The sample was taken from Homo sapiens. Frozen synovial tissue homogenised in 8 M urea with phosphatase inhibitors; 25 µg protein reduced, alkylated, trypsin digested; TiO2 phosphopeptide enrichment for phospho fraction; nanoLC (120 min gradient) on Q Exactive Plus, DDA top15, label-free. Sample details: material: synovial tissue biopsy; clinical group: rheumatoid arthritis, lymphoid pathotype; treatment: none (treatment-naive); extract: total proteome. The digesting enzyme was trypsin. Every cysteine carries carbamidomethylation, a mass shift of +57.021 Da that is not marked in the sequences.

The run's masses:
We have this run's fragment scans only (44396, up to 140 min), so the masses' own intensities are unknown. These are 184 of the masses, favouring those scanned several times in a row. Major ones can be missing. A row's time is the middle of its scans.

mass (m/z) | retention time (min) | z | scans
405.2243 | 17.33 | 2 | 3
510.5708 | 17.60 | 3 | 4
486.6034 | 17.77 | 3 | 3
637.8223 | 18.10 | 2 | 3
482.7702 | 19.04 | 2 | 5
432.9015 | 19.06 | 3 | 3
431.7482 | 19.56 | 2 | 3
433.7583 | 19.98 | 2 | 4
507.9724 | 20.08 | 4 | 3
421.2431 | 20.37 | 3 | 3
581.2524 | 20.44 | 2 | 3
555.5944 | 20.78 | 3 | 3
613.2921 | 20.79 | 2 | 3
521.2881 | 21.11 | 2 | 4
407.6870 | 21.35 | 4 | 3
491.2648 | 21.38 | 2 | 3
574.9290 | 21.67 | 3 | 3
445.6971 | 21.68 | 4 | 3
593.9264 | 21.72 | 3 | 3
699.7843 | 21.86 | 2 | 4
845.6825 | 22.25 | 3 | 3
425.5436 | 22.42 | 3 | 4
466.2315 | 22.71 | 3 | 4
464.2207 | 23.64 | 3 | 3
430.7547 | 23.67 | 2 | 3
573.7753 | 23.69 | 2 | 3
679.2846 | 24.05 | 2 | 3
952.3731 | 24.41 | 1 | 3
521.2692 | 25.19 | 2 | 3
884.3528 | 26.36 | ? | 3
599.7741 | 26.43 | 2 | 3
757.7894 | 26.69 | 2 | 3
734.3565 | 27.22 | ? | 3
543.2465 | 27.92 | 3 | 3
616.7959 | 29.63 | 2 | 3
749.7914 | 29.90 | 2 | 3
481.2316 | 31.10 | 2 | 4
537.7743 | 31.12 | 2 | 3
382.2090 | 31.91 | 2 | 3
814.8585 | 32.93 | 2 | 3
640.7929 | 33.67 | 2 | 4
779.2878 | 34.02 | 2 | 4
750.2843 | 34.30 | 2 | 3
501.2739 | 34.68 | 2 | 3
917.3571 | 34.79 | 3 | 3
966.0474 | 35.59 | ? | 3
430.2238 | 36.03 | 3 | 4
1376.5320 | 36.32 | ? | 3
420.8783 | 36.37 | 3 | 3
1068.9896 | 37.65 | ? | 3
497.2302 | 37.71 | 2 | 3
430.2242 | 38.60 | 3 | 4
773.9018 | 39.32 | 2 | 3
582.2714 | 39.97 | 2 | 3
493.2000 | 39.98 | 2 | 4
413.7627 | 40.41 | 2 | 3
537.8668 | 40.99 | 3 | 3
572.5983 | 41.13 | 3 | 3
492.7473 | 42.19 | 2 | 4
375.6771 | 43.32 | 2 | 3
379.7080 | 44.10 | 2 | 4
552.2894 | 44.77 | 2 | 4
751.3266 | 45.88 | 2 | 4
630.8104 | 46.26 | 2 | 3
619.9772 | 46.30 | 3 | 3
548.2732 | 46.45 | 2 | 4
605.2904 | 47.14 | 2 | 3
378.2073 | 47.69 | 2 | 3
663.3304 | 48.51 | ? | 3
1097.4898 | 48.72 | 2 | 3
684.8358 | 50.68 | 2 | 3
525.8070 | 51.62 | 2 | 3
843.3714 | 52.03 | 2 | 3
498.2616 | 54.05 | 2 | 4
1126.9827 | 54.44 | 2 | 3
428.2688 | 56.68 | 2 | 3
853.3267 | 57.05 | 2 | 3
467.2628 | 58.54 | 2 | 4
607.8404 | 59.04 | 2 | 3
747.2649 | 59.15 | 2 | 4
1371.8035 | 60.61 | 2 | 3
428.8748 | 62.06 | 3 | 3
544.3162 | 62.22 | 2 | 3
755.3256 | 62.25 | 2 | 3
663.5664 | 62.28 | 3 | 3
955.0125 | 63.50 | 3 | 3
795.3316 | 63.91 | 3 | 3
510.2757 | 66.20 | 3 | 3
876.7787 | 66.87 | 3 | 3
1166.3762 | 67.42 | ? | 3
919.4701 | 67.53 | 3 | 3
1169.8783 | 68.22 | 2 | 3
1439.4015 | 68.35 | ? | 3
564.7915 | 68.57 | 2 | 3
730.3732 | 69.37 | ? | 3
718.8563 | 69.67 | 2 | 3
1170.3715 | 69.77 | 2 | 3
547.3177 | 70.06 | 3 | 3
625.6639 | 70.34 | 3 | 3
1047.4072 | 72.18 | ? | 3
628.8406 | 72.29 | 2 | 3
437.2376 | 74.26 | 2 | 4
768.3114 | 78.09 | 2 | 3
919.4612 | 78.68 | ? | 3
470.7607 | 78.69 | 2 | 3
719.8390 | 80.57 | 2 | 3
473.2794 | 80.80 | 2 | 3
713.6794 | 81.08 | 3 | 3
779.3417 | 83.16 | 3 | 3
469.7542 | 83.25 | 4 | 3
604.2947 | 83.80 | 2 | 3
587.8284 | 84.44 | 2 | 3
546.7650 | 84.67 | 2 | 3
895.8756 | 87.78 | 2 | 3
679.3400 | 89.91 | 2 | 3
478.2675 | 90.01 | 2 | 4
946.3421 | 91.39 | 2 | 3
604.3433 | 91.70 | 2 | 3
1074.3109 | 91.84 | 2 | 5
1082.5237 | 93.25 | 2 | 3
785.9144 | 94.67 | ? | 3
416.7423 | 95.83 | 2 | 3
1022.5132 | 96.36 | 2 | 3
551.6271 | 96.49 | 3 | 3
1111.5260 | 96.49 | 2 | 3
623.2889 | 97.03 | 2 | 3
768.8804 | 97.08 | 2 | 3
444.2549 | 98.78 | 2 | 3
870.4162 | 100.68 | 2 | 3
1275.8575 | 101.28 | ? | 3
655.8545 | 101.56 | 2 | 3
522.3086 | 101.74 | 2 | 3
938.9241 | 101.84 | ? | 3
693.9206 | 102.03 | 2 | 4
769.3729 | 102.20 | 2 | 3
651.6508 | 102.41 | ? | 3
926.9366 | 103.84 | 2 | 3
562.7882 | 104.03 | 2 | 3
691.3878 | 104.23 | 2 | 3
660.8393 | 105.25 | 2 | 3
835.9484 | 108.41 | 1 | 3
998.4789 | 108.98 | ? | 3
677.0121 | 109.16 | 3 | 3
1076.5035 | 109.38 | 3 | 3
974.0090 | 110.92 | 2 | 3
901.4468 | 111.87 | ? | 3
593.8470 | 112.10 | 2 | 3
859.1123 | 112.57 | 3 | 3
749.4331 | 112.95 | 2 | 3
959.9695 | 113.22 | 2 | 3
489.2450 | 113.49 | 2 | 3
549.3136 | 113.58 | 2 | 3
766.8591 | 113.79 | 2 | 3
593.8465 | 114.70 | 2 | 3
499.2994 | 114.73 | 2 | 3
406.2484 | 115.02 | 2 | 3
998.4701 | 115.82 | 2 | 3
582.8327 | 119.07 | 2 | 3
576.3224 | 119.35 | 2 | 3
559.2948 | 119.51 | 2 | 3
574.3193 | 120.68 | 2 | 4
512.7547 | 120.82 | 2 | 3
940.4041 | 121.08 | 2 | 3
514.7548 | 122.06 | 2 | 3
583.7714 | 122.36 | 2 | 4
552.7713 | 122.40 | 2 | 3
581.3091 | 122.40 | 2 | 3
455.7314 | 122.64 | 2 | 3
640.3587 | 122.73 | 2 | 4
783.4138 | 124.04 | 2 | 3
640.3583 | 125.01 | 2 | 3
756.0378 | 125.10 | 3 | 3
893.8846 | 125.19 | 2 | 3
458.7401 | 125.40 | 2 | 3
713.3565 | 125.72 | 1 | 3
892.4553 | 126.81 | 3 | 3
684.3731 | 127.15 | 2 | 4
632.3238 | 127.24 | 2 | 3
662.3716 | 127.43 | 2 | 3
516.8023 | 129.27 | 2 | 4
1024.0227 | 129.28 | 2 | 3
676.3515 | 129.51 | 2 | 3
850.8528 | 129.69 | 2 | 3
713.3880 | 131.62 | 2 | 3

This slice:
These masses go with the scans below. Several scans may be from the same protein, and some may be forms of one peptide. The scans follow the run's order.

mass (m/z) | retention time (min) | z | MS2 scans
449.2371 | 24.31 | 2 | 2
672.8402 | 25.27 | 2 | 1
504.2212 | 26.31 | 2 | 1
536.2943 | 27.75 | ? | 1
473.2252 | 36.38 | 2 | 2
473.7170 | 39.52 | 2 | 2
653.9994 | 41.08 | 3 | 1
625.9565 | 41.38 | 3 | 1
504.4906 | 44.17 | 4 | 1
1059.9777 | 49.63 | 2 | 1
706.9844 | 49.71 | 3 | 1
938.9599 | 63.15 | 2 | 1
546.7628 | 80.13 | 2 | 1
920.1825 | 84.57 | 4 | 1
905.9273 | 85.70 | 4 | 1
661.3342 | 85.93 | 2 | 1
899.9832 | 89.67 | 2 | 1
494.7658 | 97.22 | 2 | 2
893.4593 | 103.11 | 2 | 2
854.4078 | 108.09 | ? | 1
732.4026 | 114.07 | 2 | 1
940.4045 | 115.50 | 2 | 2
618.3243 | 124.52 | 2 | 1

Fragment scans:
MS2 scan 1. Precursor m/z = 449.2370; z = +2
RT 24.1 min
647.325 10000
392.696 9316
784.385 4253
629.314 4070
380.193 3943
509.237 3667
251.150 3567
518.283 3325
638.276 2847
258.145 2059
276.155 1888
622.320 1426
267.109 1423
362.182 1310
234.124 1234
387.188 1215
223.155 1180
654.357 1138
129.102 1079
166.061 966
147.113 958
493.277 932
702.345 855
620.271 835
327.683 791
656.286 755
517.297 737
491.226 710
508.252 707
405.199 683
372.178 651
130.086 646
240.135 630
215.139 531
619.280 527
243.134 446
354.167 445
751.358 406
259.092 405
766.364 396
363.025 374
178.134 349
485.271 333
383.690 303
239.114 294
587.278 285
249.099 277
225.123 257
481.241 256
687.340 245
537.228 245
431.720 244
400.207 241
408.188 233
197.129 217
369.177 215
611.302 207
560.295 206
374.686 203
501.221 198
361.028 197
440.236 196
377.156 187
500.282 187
Annotation:
- 129.102: y1-H2O
- 130.086: y1-NH3
- 147.113: y1
- 215.139: internal-EL-CO
- 223.155: a2
- 225.123: internal-EL-H2O
- 239.114: internal-HE-CO
- 243.134: internal-EL
- 249.099: internal-HE-H2O
- 251.150: b2
- 258.145: y2-H2O
- 259.092: internal-Q(deam)E
- 267.109: internal-HE
- 276.155: y2
- 354.167: internal-ELQ(deam)-H2O
- 362.182: b3-H2O
- 372.178: internal-ELQ(deam)
- 380.193: b3
- 383.690: y6-H2O(2+)
- 387.188: y3-H2O
- 392.696: y6(2+)
- 405.199: y3
- 440.236: prec-H2O(2+)
- 493.277: b4
- 501.221: internal-ELQ(deam)E
- 509.237: internal-HELQ(deam)
- 518.283: y4
- 622.320: b5
- 629.314: y5-H2O
- 647.325: y5
- 751.358: b6
- 784.385: y6
Likeliest peptide: LHELQ(deam)EK - 99%
Protein: Apolipoprotein A-I (APOA1, P02647)

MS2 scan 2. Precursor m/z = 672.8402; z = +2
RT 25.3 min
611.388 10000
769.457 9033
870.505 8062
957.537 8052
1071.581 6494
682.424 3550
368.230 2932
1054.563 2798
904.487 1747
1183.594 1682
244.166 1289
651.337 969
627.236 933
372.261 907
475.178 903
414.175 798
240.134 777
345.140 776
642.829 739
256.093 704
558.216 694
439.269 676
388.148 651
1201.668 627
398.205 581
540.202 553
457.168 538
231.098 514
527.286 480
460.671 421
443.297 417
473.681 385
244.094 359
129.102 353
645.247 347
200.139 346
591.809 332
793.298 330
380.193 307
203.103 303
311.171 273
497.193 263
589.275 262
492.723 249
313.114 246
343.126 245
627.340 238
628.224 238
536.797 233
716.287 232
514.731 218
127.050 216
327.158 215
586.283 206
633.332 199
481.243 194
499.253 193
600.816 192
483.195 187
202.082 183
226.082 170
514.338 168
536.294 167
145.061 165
Annotation:
- 129.102: y1-H2O
- 145.061: b1
- 200.139: internal-AK
- 202.082: internal-NS
- 226.082: internal-EN-H2O
- 240.134: internal-APA
- 244.094: internal-EN
- 244.166: y2
- 256.093: b2-H2O
- 311.171: internal-APAA
- 368.230: internal-PAAK
- 372.261: y3
- 388.148: b3
- 443.297: y4
- 457.168: b4-H2O
- 475.178: b4
- 514.338: y5
- 527.286: y11-H2O(2+)
- 536.294: y11(2+)
- 558.216: b5-H2O
- 591.809: y12-H2O(2+)
- 600.816: y12(2+)
- 611.388: y6
- 645.247: b6-H2O
- 682.424: y7
- 716.287: b7-H2O
- 769.457: y8
- 870.505: y9
- 957.537: y10
- 1054.563: y11-NH3
- 1071.581: y11
- 1183.594: y12-NH3
Likeliest peptide: (carb)-TENSTSAPAAKPK - 90%
Protein: Histone H1.0 (H1-0, P07305)

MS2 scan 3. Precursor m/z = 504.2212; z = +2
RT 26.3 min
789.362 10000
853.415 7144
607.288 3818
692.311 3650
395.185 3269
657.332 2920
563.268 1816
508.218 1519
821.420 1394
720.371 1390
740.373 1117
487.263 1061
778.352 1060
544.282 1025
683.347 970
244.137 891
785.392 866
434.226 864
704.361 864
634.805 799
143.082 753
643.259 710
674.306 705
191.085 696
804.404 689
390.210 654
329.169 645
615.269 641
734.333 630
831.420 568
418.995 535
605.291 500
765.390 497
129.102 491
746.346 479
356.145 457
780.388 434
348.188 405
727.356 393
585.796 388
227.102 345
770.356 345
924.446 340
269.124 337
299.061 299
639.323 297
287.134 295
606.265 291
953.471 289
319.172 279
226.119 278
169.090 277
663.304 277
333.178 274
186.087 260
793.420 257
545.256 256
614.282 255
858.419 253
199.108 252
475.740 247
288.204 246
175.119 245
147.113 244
Annotation:
- 129.102: y1-H2O
- 147.113: y1
- 191.085: a2
- 333.178: y3
- 356.145: internal-PEQ(deam)
- 395.185: y7(2+)
- 434.226: y4
- 545.256: y5-H2O
- 563.268: y5
- 643.259: internal-PEQ(deam)TGE
- 674.306: y6-H2O
- 692.311: y6
- 789.362: y7
Likeliest peptide: SMPEQ(deam)TGEK - 99%
Protein: Large ribosomal subunit protein eL30 (RPL30, P62888)

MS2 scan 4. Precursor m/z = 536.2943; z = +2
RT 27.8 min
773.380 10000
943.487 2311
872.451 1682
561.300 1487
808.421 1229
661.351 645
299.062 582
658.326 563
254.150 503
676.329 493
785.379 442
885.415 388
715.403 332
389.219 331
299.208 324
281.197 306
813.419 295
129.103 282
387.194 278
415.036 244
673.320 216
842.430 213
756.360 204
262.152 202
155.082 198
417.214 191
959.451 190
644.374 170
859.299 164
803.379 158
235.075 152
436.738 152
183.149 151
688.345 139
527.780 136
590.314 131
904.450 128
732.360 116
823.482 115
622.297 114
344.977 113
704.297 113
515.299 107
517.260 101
Annotation:
- 262.152: y2
- 281.197: b3-H2O
- 299.208: b3
- 387.194: y7(2+)
- 527.780: prec-NH3(2+)
- 561.300: y5
- 676.329: y6
- 756.360: y7-NH3
- 773.380: y7
- 872.451: y8
- 943.487: y9
Likeliest peptide: KAVPDAVESR - 99%
Protein: Platelet endothelial cell adhesion molecule (PECAM1, P16284)

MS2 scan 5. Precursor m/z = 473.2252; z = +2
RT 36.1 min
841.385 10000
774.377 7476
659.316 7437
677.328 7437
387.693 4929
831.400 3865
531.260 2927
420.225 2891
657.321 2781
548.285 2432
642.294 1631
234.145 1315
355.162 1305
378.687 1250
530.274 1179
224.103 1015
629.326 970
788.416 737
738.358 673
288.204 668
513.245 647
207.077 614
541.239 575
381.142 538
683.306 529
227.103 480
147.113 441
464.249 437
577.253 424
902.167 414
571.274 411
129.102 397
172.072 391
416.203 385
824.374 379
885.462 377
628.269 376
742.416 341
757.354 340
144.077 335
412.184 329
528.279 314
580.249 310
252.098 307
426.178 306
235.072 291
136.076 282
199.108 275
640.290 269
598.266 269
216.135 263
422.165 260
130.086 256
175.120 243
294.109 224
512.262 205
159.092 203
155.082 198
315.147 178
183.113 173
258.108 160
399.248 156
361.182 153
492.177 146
Annotation:
- 129.102: y1-H2O
- 130.086: y1-NH3
- 144.077: a2
- 147.113: y1
- 155.082: internal-GP
- 159.092: imm. W
- 172.072: b2
- 199.108: internal-PE-CO
- 216.135: y2-H2O
- 227.103: internal-PE
- 234.145: y2
- 252.098: b3-NH3
- 258.108: internal-EQ
- 315.147: internal-QW
- 355.162: internal-PEQ
- 378.687: y6-H2O(2+)
- 381.142: b4-NH3
- 387.693: y6(2+)
- 412.184: internal-GPEQ
- 416.203: y7(2+)
- 420.225: y3
- 530.274: y4-H2O
- 531.260: y4-NH3
- 541.239: internal-PEQW
- 548.285: y4
- 628.269: internal-PEQWS
- 659.316: y5-H2O
- 677.328: y5
- 757.354: y6-NH3
- 774.377: y6
- 831.400: y7
Likeliest peptide: NGPEQWSK - 99%
Protein: Carbonic anhydrase 1 (CA1, P00915)

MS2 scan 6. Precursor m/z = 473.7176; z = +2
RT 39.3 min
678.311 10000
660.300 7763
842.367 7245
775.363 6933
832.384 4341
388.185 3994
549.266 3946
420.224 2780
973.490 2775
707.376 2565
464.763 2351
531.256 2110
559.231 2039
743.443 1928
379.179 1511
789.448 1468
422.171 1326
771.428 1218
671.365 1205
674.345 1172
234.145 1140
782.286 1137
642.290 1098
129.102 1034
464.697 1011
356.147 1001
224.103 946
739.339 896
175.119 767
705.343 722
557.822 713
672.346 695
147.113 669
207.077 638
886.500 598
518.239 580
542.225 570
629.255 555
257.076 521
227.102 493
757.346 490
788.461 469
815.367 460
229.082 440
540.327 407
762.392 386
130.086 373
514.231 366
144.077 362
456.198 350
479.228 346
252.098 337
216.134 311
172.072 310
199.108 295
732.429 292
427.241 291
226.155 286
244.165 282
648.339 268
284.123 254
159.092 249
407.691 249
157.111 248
Relative to scan 5, the neutral mass is about 0.98 Da heavier. The peaks in common include that scan's b2, y1, y2 and y3. Shifted by that mass, divided by the ion's charge: scan 5's y4 to 549.266, y5 to 678.311, y6 to 775.363, y6(2+) to 388.185, y7 to 832.384.
Annotation:
- 129.102: y1-H2O
- 130.086: y1-NH3
- 144.077: a2
- 147.113: y1
- 159.092: imm. W
- 172.072: b2
- 199.108: internal-PE-CO
- 216.134: y2-H2O
- 227.102: internal-PE
- 234.145: y2
- 252.098: b3-NH3
- 284.123: internal-GPE
- 356.147: internal-PEQ(deam)
- 379.179: y6-H2O(2+)
- 388.185: y6(2+)
- 407.691: y7-H2O(2+)
- 420.224: y3
- 531.256: y4-H2O
- 542.225: internal-PEQ(deam)W
- 549.266: y4
- 629.255: internal-PEQ(deam)WS
- 660.300: y5-H2O
- 678.311: y5
- 757.346: y6-H2O
- 775.363: y6
- 832.384: y7
Likeliest peptide: NGPEQ(deam)WSK - 99%
Protein: Carbonic anhydrase 1 (CA1, P00915)

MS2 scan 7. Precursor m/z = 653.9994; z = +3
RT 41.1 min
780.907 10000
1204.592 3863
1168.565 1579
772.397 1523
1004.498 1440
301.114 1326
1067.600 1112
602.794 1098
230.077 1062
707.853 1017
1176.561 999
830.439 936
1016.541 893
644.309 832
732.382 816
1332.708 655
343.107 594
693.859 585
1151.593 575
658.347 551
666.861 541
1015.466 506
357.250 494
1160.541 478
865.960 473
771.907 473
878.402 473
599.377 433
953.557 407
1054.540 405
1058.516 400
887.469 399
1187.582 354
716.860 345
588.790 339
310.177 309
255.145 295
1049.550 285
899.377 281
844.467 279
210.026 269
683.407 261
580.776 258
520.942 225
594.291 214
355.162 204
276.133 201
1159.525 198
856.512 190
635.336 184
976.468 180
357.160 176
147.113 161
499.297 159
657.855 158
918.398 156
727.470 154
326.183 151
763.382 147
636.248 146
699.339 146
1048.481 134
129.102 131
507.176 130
Annotation:
- 129.102: y1-H2O
- 147.113: y1
- 230.077: b2
- 301.114: b3
- 357.160: internal-PMQ
- 357.250: y3
- 657.855: y11-H2O(2+)
- 658.347: y11-NH3(2+)
- 666.861: y11(2+)
- 683.407: y6
- 732.382: y12(2+)
- 771.907: y13-H2O(2+)
- 772.397: y13-NH3(2+)
- 780.907: y13(2+)
- 830.439: y14(2+)
- 865.960: y15(2+)
- 953.557: y8
- 1067.600: y9
- 1332.708: y11
Likeliest peptide: DNAVPMQHNNRPTQPLK - 99%
Protein: Carbonic anhydrase 1 (CA1, P00915)

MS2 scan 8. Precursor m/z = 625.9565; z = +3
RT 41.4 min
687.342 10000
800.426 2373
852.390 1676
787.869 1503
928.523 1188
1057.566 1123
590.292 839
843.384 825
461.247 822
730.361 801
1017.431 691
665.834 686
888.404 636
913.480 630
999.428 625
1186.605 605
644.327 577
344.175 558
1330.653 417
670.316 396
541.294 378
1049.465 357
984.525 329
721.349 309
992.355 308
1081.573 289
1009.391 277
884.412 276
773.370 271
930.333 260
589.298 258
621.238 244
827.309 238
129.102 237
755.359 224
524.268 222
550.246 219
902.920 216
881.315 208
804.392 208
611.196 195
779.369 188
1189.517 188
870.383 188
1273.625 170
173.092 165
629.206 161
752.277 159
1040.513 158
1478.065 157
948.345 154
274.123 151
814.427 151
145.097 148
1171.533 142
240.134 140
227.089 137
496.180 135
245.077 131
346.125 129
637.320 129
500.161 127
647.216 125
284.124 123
Annotation:
- 145.097: a2
- 173.092: b2
- 245.077: internal-ED
- 284.124: b3-H2O
- 344.175: y6(2+)
- 346.125: internal-TED
- 461.247: y4
- 590.292: y5
- 637.320: y11(2+)
- 665.834: y12(2+)
- 670.316: y6-NH3
- 687.342: y6
- 721.349: y13-H2O(2+)
- 730.361: y13(2+)
- 787.869: y14(2+)
- 800.426: y7
- 843.384: y15-H2O(2+)
- 852.390: y15(2+)
- 902.920: y16(2+)
- 928.523: y8
- 930.333: b9-H2O
- 948.345: b9
- 1057.566: y9
- 1186.605: y10
- 1189.517: b11
- 1330.653: y12
Likeliest peptide: ATEDEGSEQ(deam)KIPEATNR - 99%
Protein: Antithrombin-III (SERPINC1, P01008)

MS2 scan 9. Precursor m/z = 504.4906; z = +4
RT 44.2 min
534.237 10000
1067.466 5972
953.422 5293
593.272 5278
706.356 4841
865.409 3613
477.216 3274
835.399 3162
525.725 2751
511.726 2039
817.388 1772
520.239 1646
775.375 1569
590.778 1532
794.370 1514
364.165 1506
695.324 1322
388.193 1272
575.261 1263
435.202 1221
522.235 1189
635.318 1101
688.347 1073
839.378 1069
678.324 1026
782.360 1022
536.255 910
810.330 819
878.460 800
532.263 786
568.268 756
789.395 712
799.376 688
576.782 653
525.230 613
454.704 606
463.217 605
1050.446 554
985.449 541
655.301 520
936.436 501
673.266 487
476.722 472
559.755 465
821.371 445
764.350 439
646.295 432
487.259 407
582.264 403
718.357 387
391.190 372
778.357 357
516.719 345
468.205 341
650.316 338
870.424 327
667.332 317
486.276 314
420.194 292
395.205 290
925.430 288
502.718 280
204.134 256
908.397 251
Annotation:
- 204.134: y2
- 364.165: y3
- 395.205: b4
- 420.194: b8(2+)
- 435.202: y4
- 468.205: b9-H2O(2+)
- 477.216: b9(2+)
- 525.230: b10-H2O(2+)
- 525.725: b10-NH3(2+)
- 532.263: b5
- 534.237: b10(2+)
- 536.255: y5
- 575.261: y6-H2O
- 582.264: b11-NH3(2+)
- 590.778: b11(2+)
- 593.272: y6
- 646.295: b12-H2O(2+)
- 655.301: b12(2+)
- 667.332: a6
- 688.347: y7-H2O
- 695.324: b6
- 706.356: y7
- 764.350: b7-H2O
- 782.360: b7
- 817.388: y8-H2O
- 821.371: b8-H2O
- 835.399: y8
- 839.378: b8
- 925.430: a9
- 953.422: b9
- 1050.446: b10-NH3
- 1067.466: b10
Likeliest peptide: TGVHHYSGNNIELGTACGK - 99%
Protein: Large ribosomal subunit protein eL30 (RPL30, P62888)

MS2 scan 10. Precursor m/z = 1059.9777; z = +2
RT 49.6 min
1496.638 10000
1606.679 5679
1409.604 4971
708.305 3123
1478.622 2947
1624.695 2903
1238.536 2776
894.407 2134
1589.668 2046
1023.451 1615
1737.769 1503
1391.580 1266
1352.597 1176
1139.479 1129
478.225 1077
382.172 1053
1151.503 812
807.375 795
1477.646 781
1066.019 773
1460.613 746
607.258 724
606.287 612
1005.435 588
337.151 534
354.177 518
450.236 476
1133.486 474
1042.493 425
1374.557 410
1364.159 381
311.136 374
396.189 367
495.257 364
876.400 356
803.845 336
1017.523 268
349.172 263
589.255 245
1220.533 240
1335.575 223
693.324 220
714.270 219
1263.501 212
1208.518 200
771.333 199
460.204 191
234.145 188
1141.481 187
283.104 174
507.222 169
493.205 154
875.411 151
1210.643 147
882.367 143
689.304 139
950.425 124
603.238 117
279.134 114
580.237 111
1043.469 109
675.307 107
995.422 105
Annotation:
- 234.145: y2
- 311.136: b3-H2O
- 349.172: y3
- 382.172: b4-H2O
- 460.204: y4
- 495.257: b5-H2O
- 589.255: y5
- 803.845: y15(2+)
- 876.400: y8
- 1005.435: y9
- 1133.486: y10
- 1220.533: y11
- 1374.557: y13-NH3
- 1391.580: y13
- 1460.613: y14-H2O
- 1478.622: y14
- 1589.668: y15-NH3
- 1606.679: y15
Likeliest peptide: VDNALQSGNSQESVTEQ(-nh3)DSK - 70%; or none of these - 30%
Protein: Immunoglobulin kappa light chain (P0DOX7) (or a close relative), if the peptide is right

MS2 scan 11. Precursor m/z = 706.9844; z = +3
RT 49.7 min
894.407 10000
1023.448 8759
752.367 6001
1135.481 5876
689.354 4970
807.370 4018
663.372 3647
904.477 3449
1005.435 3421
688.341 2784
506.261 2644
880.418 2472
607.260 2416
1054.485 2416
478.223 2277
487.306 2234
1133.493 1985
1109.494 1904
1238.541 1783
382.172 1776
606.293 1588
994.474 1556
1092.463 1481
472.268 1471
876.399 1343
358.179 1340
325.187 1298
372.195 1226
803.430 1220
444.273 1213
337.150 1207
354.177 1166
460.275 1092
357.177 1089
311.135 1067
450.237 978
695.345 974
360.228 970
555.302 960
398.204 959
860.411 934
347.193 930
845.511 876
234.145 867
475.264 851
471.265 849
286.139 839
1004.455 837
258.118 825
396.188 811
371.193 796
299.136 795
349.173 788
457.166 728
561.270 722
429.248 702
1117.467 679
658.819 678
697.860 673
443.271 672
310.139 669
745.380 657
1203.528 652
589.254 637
Annotation:
- 234.145: y2
- 311.135: b3-H2O
- 349.173: y3
- 382.172: b4-H2O
- 589.254: y5
- 876.399: y8
- 1005.435: y9
- 1133.493: y10
Likeliest peptide: VDNALQSGNSQESVTEQ(-nh3)DSK - 35%; or none of these - 65%
Protein: Immunoglobulin kappa light chain (P0DOX7) (or a close relative), if the peptide is right

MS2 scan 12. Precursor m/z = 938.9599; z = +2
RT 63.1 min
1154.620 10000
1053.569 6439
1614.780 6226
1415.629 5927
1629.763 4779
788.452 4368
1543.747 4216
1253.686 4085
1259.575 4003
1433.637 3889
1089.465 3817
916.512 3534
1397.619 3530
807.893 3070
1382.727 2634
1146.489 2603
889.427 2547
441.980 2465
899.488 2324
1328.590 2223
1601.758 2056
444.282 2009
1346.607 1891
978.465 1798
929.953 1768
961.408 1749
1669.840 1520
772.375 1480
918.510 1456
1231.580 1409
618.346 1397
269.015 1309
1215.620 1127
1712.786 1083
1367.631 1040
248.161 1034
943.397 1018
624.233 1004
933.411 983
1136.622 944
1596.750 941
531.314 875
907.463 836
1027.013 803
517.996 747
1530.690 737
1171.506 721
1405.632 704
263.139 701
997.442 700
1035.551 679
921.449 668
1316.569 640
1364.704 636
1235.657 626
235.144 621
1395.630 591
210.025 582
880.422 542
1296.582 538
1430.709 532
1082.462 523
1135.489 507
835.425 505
Annotation: nothing assigned
Likeliest peptide: unidentified

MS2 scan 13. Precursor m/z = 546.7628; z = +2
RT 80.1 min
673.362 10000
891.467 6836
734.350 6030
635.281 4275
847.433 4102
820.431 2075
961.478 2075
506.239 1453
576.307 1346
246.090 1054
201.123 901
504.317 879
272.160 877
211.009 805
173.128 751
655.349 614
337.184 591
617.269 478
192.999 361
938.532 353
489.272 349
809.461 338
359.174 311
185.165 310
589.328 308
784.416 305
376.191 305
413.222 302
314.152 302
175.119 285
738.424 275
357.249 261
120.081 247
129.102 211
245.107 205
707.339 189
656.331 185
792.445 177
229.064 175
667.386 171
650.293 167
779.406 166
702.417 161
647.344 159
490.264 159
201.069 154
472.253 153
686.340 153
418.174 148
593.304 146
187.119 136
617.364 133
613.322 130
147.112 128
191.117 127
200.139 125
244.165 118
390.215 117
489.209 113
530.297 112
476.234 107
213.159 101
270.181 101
Annotation:
- 175.119: y1
- 229.064: b2-NH3
- 245.107: y4-NH3(2+)
- 246.090: b2
- 359.174: b3
- 418.174: y3-NH3
- 489.209: y4-NH3
- 506.239: y4
- 617.269: y5-H2O
- 635.281: y5
- 734.350: y6
- 847.433: y7
- 961.478: y8
Likeliest peptide: MNIVEAMER - 99%
Protein: Peptidyl-prolyl cis-trans isomerase A (PPIA, P62937)

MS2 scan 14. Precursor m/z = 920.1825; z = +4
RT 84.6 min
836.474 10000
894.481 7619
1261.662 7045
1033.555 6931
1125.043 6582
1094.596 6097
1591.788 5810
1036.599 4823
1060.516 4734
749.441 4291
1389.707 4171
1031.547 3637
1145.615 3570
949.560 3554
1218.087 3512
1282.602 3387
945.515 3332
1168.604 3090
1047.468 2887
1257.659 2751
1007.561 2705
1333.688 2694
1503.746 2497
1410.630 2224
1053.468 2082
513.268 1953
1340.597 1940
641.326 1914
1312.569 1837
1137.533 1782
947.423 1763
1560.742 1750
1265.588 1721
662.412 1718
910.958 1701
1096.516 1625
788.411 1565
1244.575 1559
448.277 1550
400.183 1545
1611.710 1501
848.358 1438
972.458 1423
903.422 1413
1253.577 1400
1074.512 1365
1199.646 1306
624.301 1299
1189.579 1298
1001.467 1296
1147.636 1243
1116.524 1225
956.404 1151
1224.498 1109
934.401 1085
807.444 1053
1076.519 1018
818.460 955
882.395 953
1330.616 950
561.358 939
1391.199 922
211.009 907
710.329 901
Annotation: nothing assigned
Likeliest peptide: no confident match

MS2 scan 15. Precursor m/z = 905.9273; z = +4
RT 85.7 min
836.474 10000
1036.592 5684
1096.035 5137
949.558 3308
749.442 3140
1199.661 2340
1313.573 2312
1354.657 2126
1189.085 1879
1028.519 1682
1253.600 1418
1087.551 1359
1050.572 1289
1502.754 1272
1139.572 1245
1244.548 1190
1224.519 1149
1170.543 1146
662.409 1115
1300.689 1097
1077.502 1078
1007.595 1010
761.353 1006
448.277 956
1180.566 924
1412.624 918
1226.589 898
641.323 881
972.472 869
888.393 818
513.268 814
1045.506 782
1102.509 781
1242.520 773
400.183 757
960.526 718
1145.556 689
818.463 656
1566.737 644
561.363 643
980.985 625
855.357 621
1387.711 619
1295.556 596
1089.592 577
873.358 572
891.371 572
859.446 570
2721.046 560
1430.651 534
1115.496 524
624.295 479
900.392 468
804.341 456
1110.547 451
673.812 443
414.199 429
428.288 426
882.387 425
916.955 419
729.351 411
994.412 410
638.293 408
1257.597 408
Annotation:
- 400.183: b4
- 414.199: internal-DNAL
- 448.277: y4
- 513.268: b5
- 561.363: y5
- 624.295: b6-NH3
- 641.323: b6
- 662.409: y6
- 749.442: y7
- 818.463: y8-H2O
- 836.474: y8
- 859.446: y16(2+)
- 882.387: b9-H2O
- 900.392: b9
- 916.955: y17(2+)
- 949.558: y9
- 972.472: y18-NH3(2+)
- 980.985: y18(2+)
- 1036.592: y10
- 1045.506: y19(2+)
- 1096.035: y20(2+)
- 1115.496: b11
- 1145.556: y21(2+)
- 1180.566: y22-NH3(2+)
- 1189.085: y22(2+)
- 1199.661: y11
- 1244.548: b12
- 1253.600: y23(2+)
- 1300.689: y12
- 1313.573: b13-H2O
- 1387.711: y13
- 1412.624: b14-H2O
- 1430.651: b14
- 1502.754: y14
Likeliest peptide: VDNALQSGN(deam)SQESVTEQDSKDSTYSLSSTLTLSK - 55%; or VDNALQSGNSQ(deam)ESVTEQDSKDSTYSLSSTLTLSK - 20%; or VDNALQ(deam)SGNSQESVTEQDSKDSTYSLSSTLTLSK - 20%
These differ only in where the modification sits.
Protein: Immunoglobulin kappa light chain (P0DOX7) (or a close relative)

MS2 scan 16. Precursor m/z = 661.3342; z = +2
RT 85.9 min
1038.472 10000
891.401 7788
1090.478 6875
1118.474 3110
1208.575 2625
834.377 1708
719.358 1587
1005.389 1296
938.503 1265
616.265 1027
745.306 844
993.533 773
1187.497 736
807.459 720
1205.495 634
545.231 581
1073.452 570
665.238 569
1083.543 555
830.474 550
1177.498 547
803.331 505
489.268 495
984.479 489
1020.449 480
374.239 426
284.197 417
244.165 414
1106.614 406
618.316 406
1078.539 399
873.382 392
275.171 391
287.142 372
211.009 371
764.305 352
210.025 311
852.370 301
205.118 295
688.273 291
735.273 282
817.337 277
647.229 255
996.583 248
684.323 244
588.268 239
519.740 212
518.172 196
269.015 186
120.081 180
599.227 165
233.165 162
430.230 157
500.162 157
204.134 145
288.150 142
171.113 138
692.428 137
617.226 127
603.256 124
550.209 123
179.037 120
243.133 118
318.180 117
Annotation:
- 120.081: imm. F
- 171.113: b2
- 204.134: y2
- 275.171: y3
- 284.197: b3
- 318.180: internal-GIF
- 374.239: y4
- 489.268: y5
- 519.740: y10(2+)
- 719.358: y7
- 834.377: y8
- 891.401: y9
- 1038.472: y10
- 1208.575: y12
Likeliest peptide: LGIFGDTEDVAGK - 99%
Protein: Sarcoplasmic/endoplasmic reticulum calcium ATPase 3 (ATP2A3, Q93084)

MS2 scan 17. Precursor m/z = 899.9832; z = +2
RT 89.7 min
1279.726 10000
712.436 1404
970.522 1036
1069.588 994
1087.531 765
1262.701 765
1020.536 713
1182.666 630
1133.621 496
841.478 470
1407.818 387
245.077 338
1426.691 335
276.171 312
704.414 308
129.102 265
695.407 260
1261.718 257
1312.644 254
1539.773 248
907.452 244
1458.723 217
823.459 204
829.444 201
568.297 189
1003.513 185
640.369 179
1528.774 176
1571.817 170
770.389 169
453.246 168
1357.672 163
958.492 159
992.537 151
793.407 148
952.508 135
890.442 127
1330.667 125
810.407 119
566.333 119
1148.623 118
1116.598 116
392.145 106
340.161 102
Annotation: nothing assigned
Likeliest peptide: unknown

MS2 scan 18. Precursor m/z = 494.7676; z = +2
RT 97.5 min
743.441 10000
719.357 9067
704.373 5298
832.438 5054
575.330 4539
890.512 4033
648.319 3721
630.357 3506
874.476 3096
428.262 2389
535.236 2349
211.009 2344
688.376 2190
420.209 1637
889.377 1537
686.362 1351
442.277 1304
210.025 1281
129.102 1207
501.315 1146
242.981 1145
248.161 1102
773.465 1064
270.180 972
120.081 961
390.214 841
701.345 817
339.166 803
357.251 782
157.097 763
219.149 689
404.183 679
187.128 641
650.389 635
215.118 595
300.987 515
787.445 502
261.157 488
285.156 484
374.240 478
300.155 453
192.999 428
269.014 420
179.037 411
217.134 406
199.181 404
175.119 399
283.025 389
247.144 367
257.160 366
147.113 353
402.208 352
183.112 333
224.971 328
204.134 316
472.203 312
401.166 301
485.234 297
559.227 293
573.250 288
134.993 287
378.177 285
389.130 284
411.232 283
Annotation:
- 129.102: a1
- 147.113: y1
- 157.097: b1
- 248.161: y2
- 270.180: b2
- 300.155: internal-ALD
- 389.130: internal-DGDT
- 401.166: internal-LDGD
- 420.209: y4
- 535.236: y5
- 648.319: y6
- 701.345: y7-H2O
- 719.357: y7
- 832.438: y8
Likeliest peptide: (carb)-IIALDGDTK - 85%; or none of these - 15%
Protein: Transketolase (TKT, P29401)

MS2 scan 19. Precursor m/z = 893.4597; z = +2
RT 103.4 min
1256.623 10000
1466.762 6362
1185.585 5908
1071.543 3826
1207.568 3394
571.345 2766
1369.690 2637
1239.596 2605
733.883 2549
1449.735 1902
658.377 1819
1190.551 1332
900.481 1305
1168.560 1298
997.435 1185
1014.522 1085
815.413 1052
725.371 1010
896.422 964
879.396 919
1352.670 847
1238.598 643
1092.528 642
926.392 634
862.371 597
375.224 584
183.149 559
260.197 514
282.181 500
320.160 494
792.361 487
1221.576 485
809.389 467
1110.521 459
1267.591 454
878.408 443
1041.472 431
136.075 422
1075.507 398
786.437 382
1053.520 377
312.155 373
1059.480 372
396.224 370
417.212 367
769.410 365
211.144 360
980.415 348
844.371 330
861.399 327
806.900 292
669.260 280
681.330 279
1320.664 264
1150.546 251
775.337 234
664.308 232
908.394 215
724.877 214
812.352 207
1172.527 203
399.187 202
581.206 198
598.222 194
Annotation:
- 136.075: imm. Y
- 183.149: internal-PI-CO
- 211.144: internal-PI
- 260.197: y2
- 282.181: internal-PIA
- 312.155: internal-PVD
- 320.160: b2
- 375.224: y3
- 396.224: internal-PIAN
- 399.187: internal-SPVD
- 417.212: b3
- 571.345: y5
- 658.377: y6
- 724.877: y14-H2O(2+)
- 725.371: y14-NH3(2+)
- 733.883: y14(2+)
- 769.410: y7-NH3
- 786.437: y7
- 806.900: y15-NH3(2+)
- 815.413: y15(2+)
- 900.481: y8
- 1014.522: y9
- 1071.543: y10
- 1168.560: y11-NH3
- 1185.585: y11
- 1239.596: y12-NH3
- 1256.623: y12
- 1352.670: y13-NH3
- 1449.735: y14-NH3
- 1466.762: y14
Likeliest peptide: (carb)-LYPIANGNNQSPVDIK - 75%; or none of these - 25%
Protein: Carbonic anhydrase 1 (CA1, P00915), if the peptide is right

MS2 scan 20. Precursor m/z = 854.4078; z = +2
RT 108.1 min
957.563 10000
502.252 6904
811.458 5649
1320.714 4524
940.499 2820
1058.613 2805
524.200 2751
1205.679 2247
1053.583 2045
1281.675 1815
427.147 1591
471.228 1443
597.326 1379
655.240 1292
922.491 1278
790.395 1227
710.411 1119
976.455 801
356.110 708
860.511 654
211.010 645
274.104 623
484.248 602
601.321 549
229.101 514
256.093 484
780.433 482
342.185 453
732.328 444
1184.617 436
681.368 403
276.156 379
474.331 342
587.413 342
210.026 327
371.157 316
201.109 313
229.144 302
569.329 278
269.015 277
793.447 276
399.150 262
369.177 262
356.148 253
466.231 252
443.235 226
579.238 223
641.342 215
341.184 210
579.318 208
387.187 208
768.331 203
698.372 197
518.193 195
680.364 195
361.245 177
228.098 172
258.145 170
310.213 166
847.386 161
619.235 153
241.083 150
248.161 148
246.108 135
Annotation:
- 229.101: internal-PM
- 241.083: b2
- 258.145: y2-H2O
- 276.156: y2
- 310.213: internal-PLV
- 342.185: internal-PMI
- 356.110: b3
- 356.148: internal-PEE
- 387.187: y3-H2O
- 399.150: a4
- 427.147: b4
- 471.228: internal-PMIE
- 502.252: y4
- 524.200: b5
- 601.321: y5
- 641.342: y11(2+)
- 655.240: b6
- 681.368: internal-PMIEPL
- 768.331: b7
- 793.447: y7-H2O
- 811.458: y7
- 922.491: y8-H2O
- 940.499: y8
- 1053.583: y9
- 1184.617: y10
- 1281.675: y11
Likeliest peptide: (pyro)-QEDAPMIEPLVPEEK - 99%
Protein: Isoform 2 of Band 4.1-like protein 3 (EPB41L3, Q9Y2J2-2)

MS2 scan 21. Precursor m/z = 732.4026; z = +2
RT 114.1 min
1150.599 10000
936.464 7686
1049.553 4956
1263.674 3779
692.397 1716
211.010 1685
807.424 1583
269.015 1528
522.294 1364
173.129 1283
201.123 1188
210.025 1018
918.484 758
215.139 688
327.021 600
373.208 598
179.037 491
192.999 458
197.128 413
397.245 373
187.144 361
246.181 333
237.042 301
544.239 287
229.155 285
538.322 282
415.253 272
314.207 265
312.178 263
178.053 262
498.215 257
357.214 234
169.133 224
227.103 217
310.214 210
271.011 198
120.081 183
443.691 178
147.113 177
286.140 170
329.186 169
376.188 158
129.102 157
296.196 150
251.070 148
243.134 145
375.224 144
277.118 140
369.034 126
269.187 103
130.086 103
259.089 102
Annotation:
- 120.081: imm. F
- 129.102: y1-H2O
- 130.086: y1-NH3
- 147.113: y1
- 173.129: a2
- 187.144: internal-LT-CO
- 197.128: internal-LT-H2O
- 201.123: b2
- 215.139: internal-LT
- 229.155: y2-NH3
- 243.134: internal-IE
- 246.181: y2
- 277.118: internal-FE
- 286.140: internal-DGI
- 296.196: b3-H2O
- 314.207: b3
- 357.214: y3-H2O
- 375.224: y3
- 376.188: internal-FEV
- 397.245: b4-H2O
- 415.253: b4
- 522.294: y4
- 692.397: y6
- 807.424: y7
- 936.464: y8
- 1049.553: y9
- 1150.599: y10
- 1263.674: y11
Likeliest peptide: SILTIEDGIFEVK - 99%
Protein: Heat shock cognate 71 kDa protein (HSPA8, P11142) (or a close relative)

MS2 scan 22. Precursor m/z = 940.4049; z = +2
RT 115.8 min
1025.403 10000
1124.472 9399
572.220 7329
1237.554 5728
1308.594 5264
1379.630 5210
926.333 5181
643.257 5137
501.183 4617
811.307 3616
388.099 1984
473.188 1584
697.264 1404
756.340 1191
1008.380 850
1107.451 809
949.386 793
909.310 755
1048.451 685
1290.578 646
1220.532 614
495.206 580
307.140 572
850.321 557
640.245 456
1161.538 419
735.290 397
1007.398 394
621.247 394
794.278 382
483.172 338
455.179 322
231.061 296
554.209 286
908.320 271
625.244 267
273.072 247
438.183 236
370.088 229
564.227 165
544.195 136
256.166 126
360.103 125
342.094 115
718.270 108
Annotation: nothing assigned
Likeliest peptide: unassigned

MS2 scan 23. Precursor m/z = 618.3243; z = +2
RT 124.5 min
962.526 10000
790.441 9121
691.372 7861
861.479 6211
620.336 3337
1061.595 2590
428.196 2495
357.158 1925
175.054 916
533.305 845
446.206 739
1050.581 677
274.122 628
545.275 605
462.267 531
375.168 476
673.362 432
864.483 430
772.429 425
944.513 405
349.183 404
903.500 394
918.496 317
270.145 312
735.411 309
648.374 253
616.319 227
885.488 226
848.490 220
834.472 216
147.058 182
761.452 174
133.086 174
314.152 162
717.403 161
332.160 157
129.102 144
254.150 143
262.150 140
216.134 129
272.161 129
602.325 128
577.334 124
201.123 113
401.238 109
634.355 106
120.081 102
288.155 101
Annotation:
- 147.058: a1
- 175.054: b1
- 201.123: internal-VT
- 254.150: internal-VTA-H2O
- 262.150: y2
- 270.145: internal-LSS-H2O
- 272.161: internal-VTA
- 274.122: b2
- 288.155: internal-LSS
- 332.160: y3-NH3
- 349.183: y3
- 357.158: b3-H2O
- 375.168: b3
- 428.196: b4-H2O
- 446.206: b4
- 462.267: y4
- 533.305: y5
- 545.275: b5
- 602.325: y6-H2O
- 620.336: y6
- 673.362: y7-H2O
- 691.372: y7
- 772.429: y8-H2O
- 790.441: y8
- 861.479: y9
- 944.513: y10-H2O
- 962.526: y10
- 1061.595: y11
Likeliest peptide: (carb)-MVTAVASALSSR - 85%; or none of these - 15%
Protein: Hemoglobin subunit gamma-1 (HBG1, P69891) (or a close relative)

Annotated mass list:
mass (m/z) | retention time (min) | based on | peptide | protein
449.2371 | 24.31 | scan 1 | LHELQ(deam)EK | APOA1
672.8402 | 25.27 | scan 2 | (carb)-TENSTSAPAAKPK | H1-0
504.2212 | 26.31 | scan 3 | SMPEQ(deam)TGEK | RPL30
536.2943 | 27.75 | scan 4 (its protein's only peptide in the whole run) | KAVPDAVESR | PECAM1 (rests on one peptide)
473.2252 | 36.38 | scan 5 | NGPEQWSK | CA1
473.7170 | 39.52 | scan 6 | NGPEQ(deam)WSK | CA1
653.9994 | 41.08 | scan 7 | DNAVPMQHNNRPTQPLK | CA1
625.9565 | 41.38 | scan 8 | ATEDEGSEQ(deam)KIPEATNR | SERPINC1
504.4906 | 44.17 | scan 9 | TGVHHYSGNNIELGTACGK | RPL30
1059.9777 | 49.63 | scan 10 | VDNALQSGNSQESVTEQ(-nh3)DSK (uncertain) | Immunoglobulin kappa light chain (P0DOX7) (or a close relative), if the peptide is right
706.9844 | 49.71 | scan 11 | VDNALQSGNSQESVTEQ(-nh3)DSK (only a guess) | Immunoglobulin kappa light chain (P0DOX7) (or a close relative), if the peptide is right
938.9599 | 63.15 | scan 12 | unknown | -
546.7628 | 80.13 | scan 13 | MNIVEAMER | PPIA
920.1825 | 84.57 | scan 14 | unknown | -
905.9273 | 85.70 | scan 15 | VDNALQSGN(deam)SQESVTEQDSKDSTYSLSSTLTLSK (site uncertain) | Immunoglobulin kappa light chain (P0DOX7) (or a close relative)
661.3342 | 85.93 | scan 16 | LGIFGDTEDVAGK | ATP2A3
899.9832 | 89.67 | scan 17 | unknown | -
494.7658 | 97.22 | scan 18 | (carb)-IIALDGDTK | TKT
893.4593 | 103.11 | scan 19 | (carb)-LYPIANGNNQSPVDIK (uncertain) | CA1, if the peptide is right
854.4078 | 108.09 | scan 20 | (pyro)-QEDAPMIEPLVPEEK | EPB41L3
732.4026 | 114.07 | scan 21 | SILTIEDGIFEVK | HSPA8 (or a close relative)
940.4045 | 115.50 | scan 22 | unknown | -
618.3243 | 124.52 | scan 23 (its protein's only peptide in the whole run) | (carb)-MVTAVASALSSR | HBG1 (or a close relative) (rests on one peptide)

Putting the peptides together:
- Scans 3 and 9: 2 peptides of Large ribosomal subunit protein eL30 (RPL30, P62888). These scans cover residues 69-87 and 107-115 of its 115 residues.
- Scans 5, 6 and 7: 2 peptides of Carbonic anhydrase 1 (CA1, P00915). These scans cover residues 12-19 and 237-253 of its 261 residues. Scan 19 may belong here too.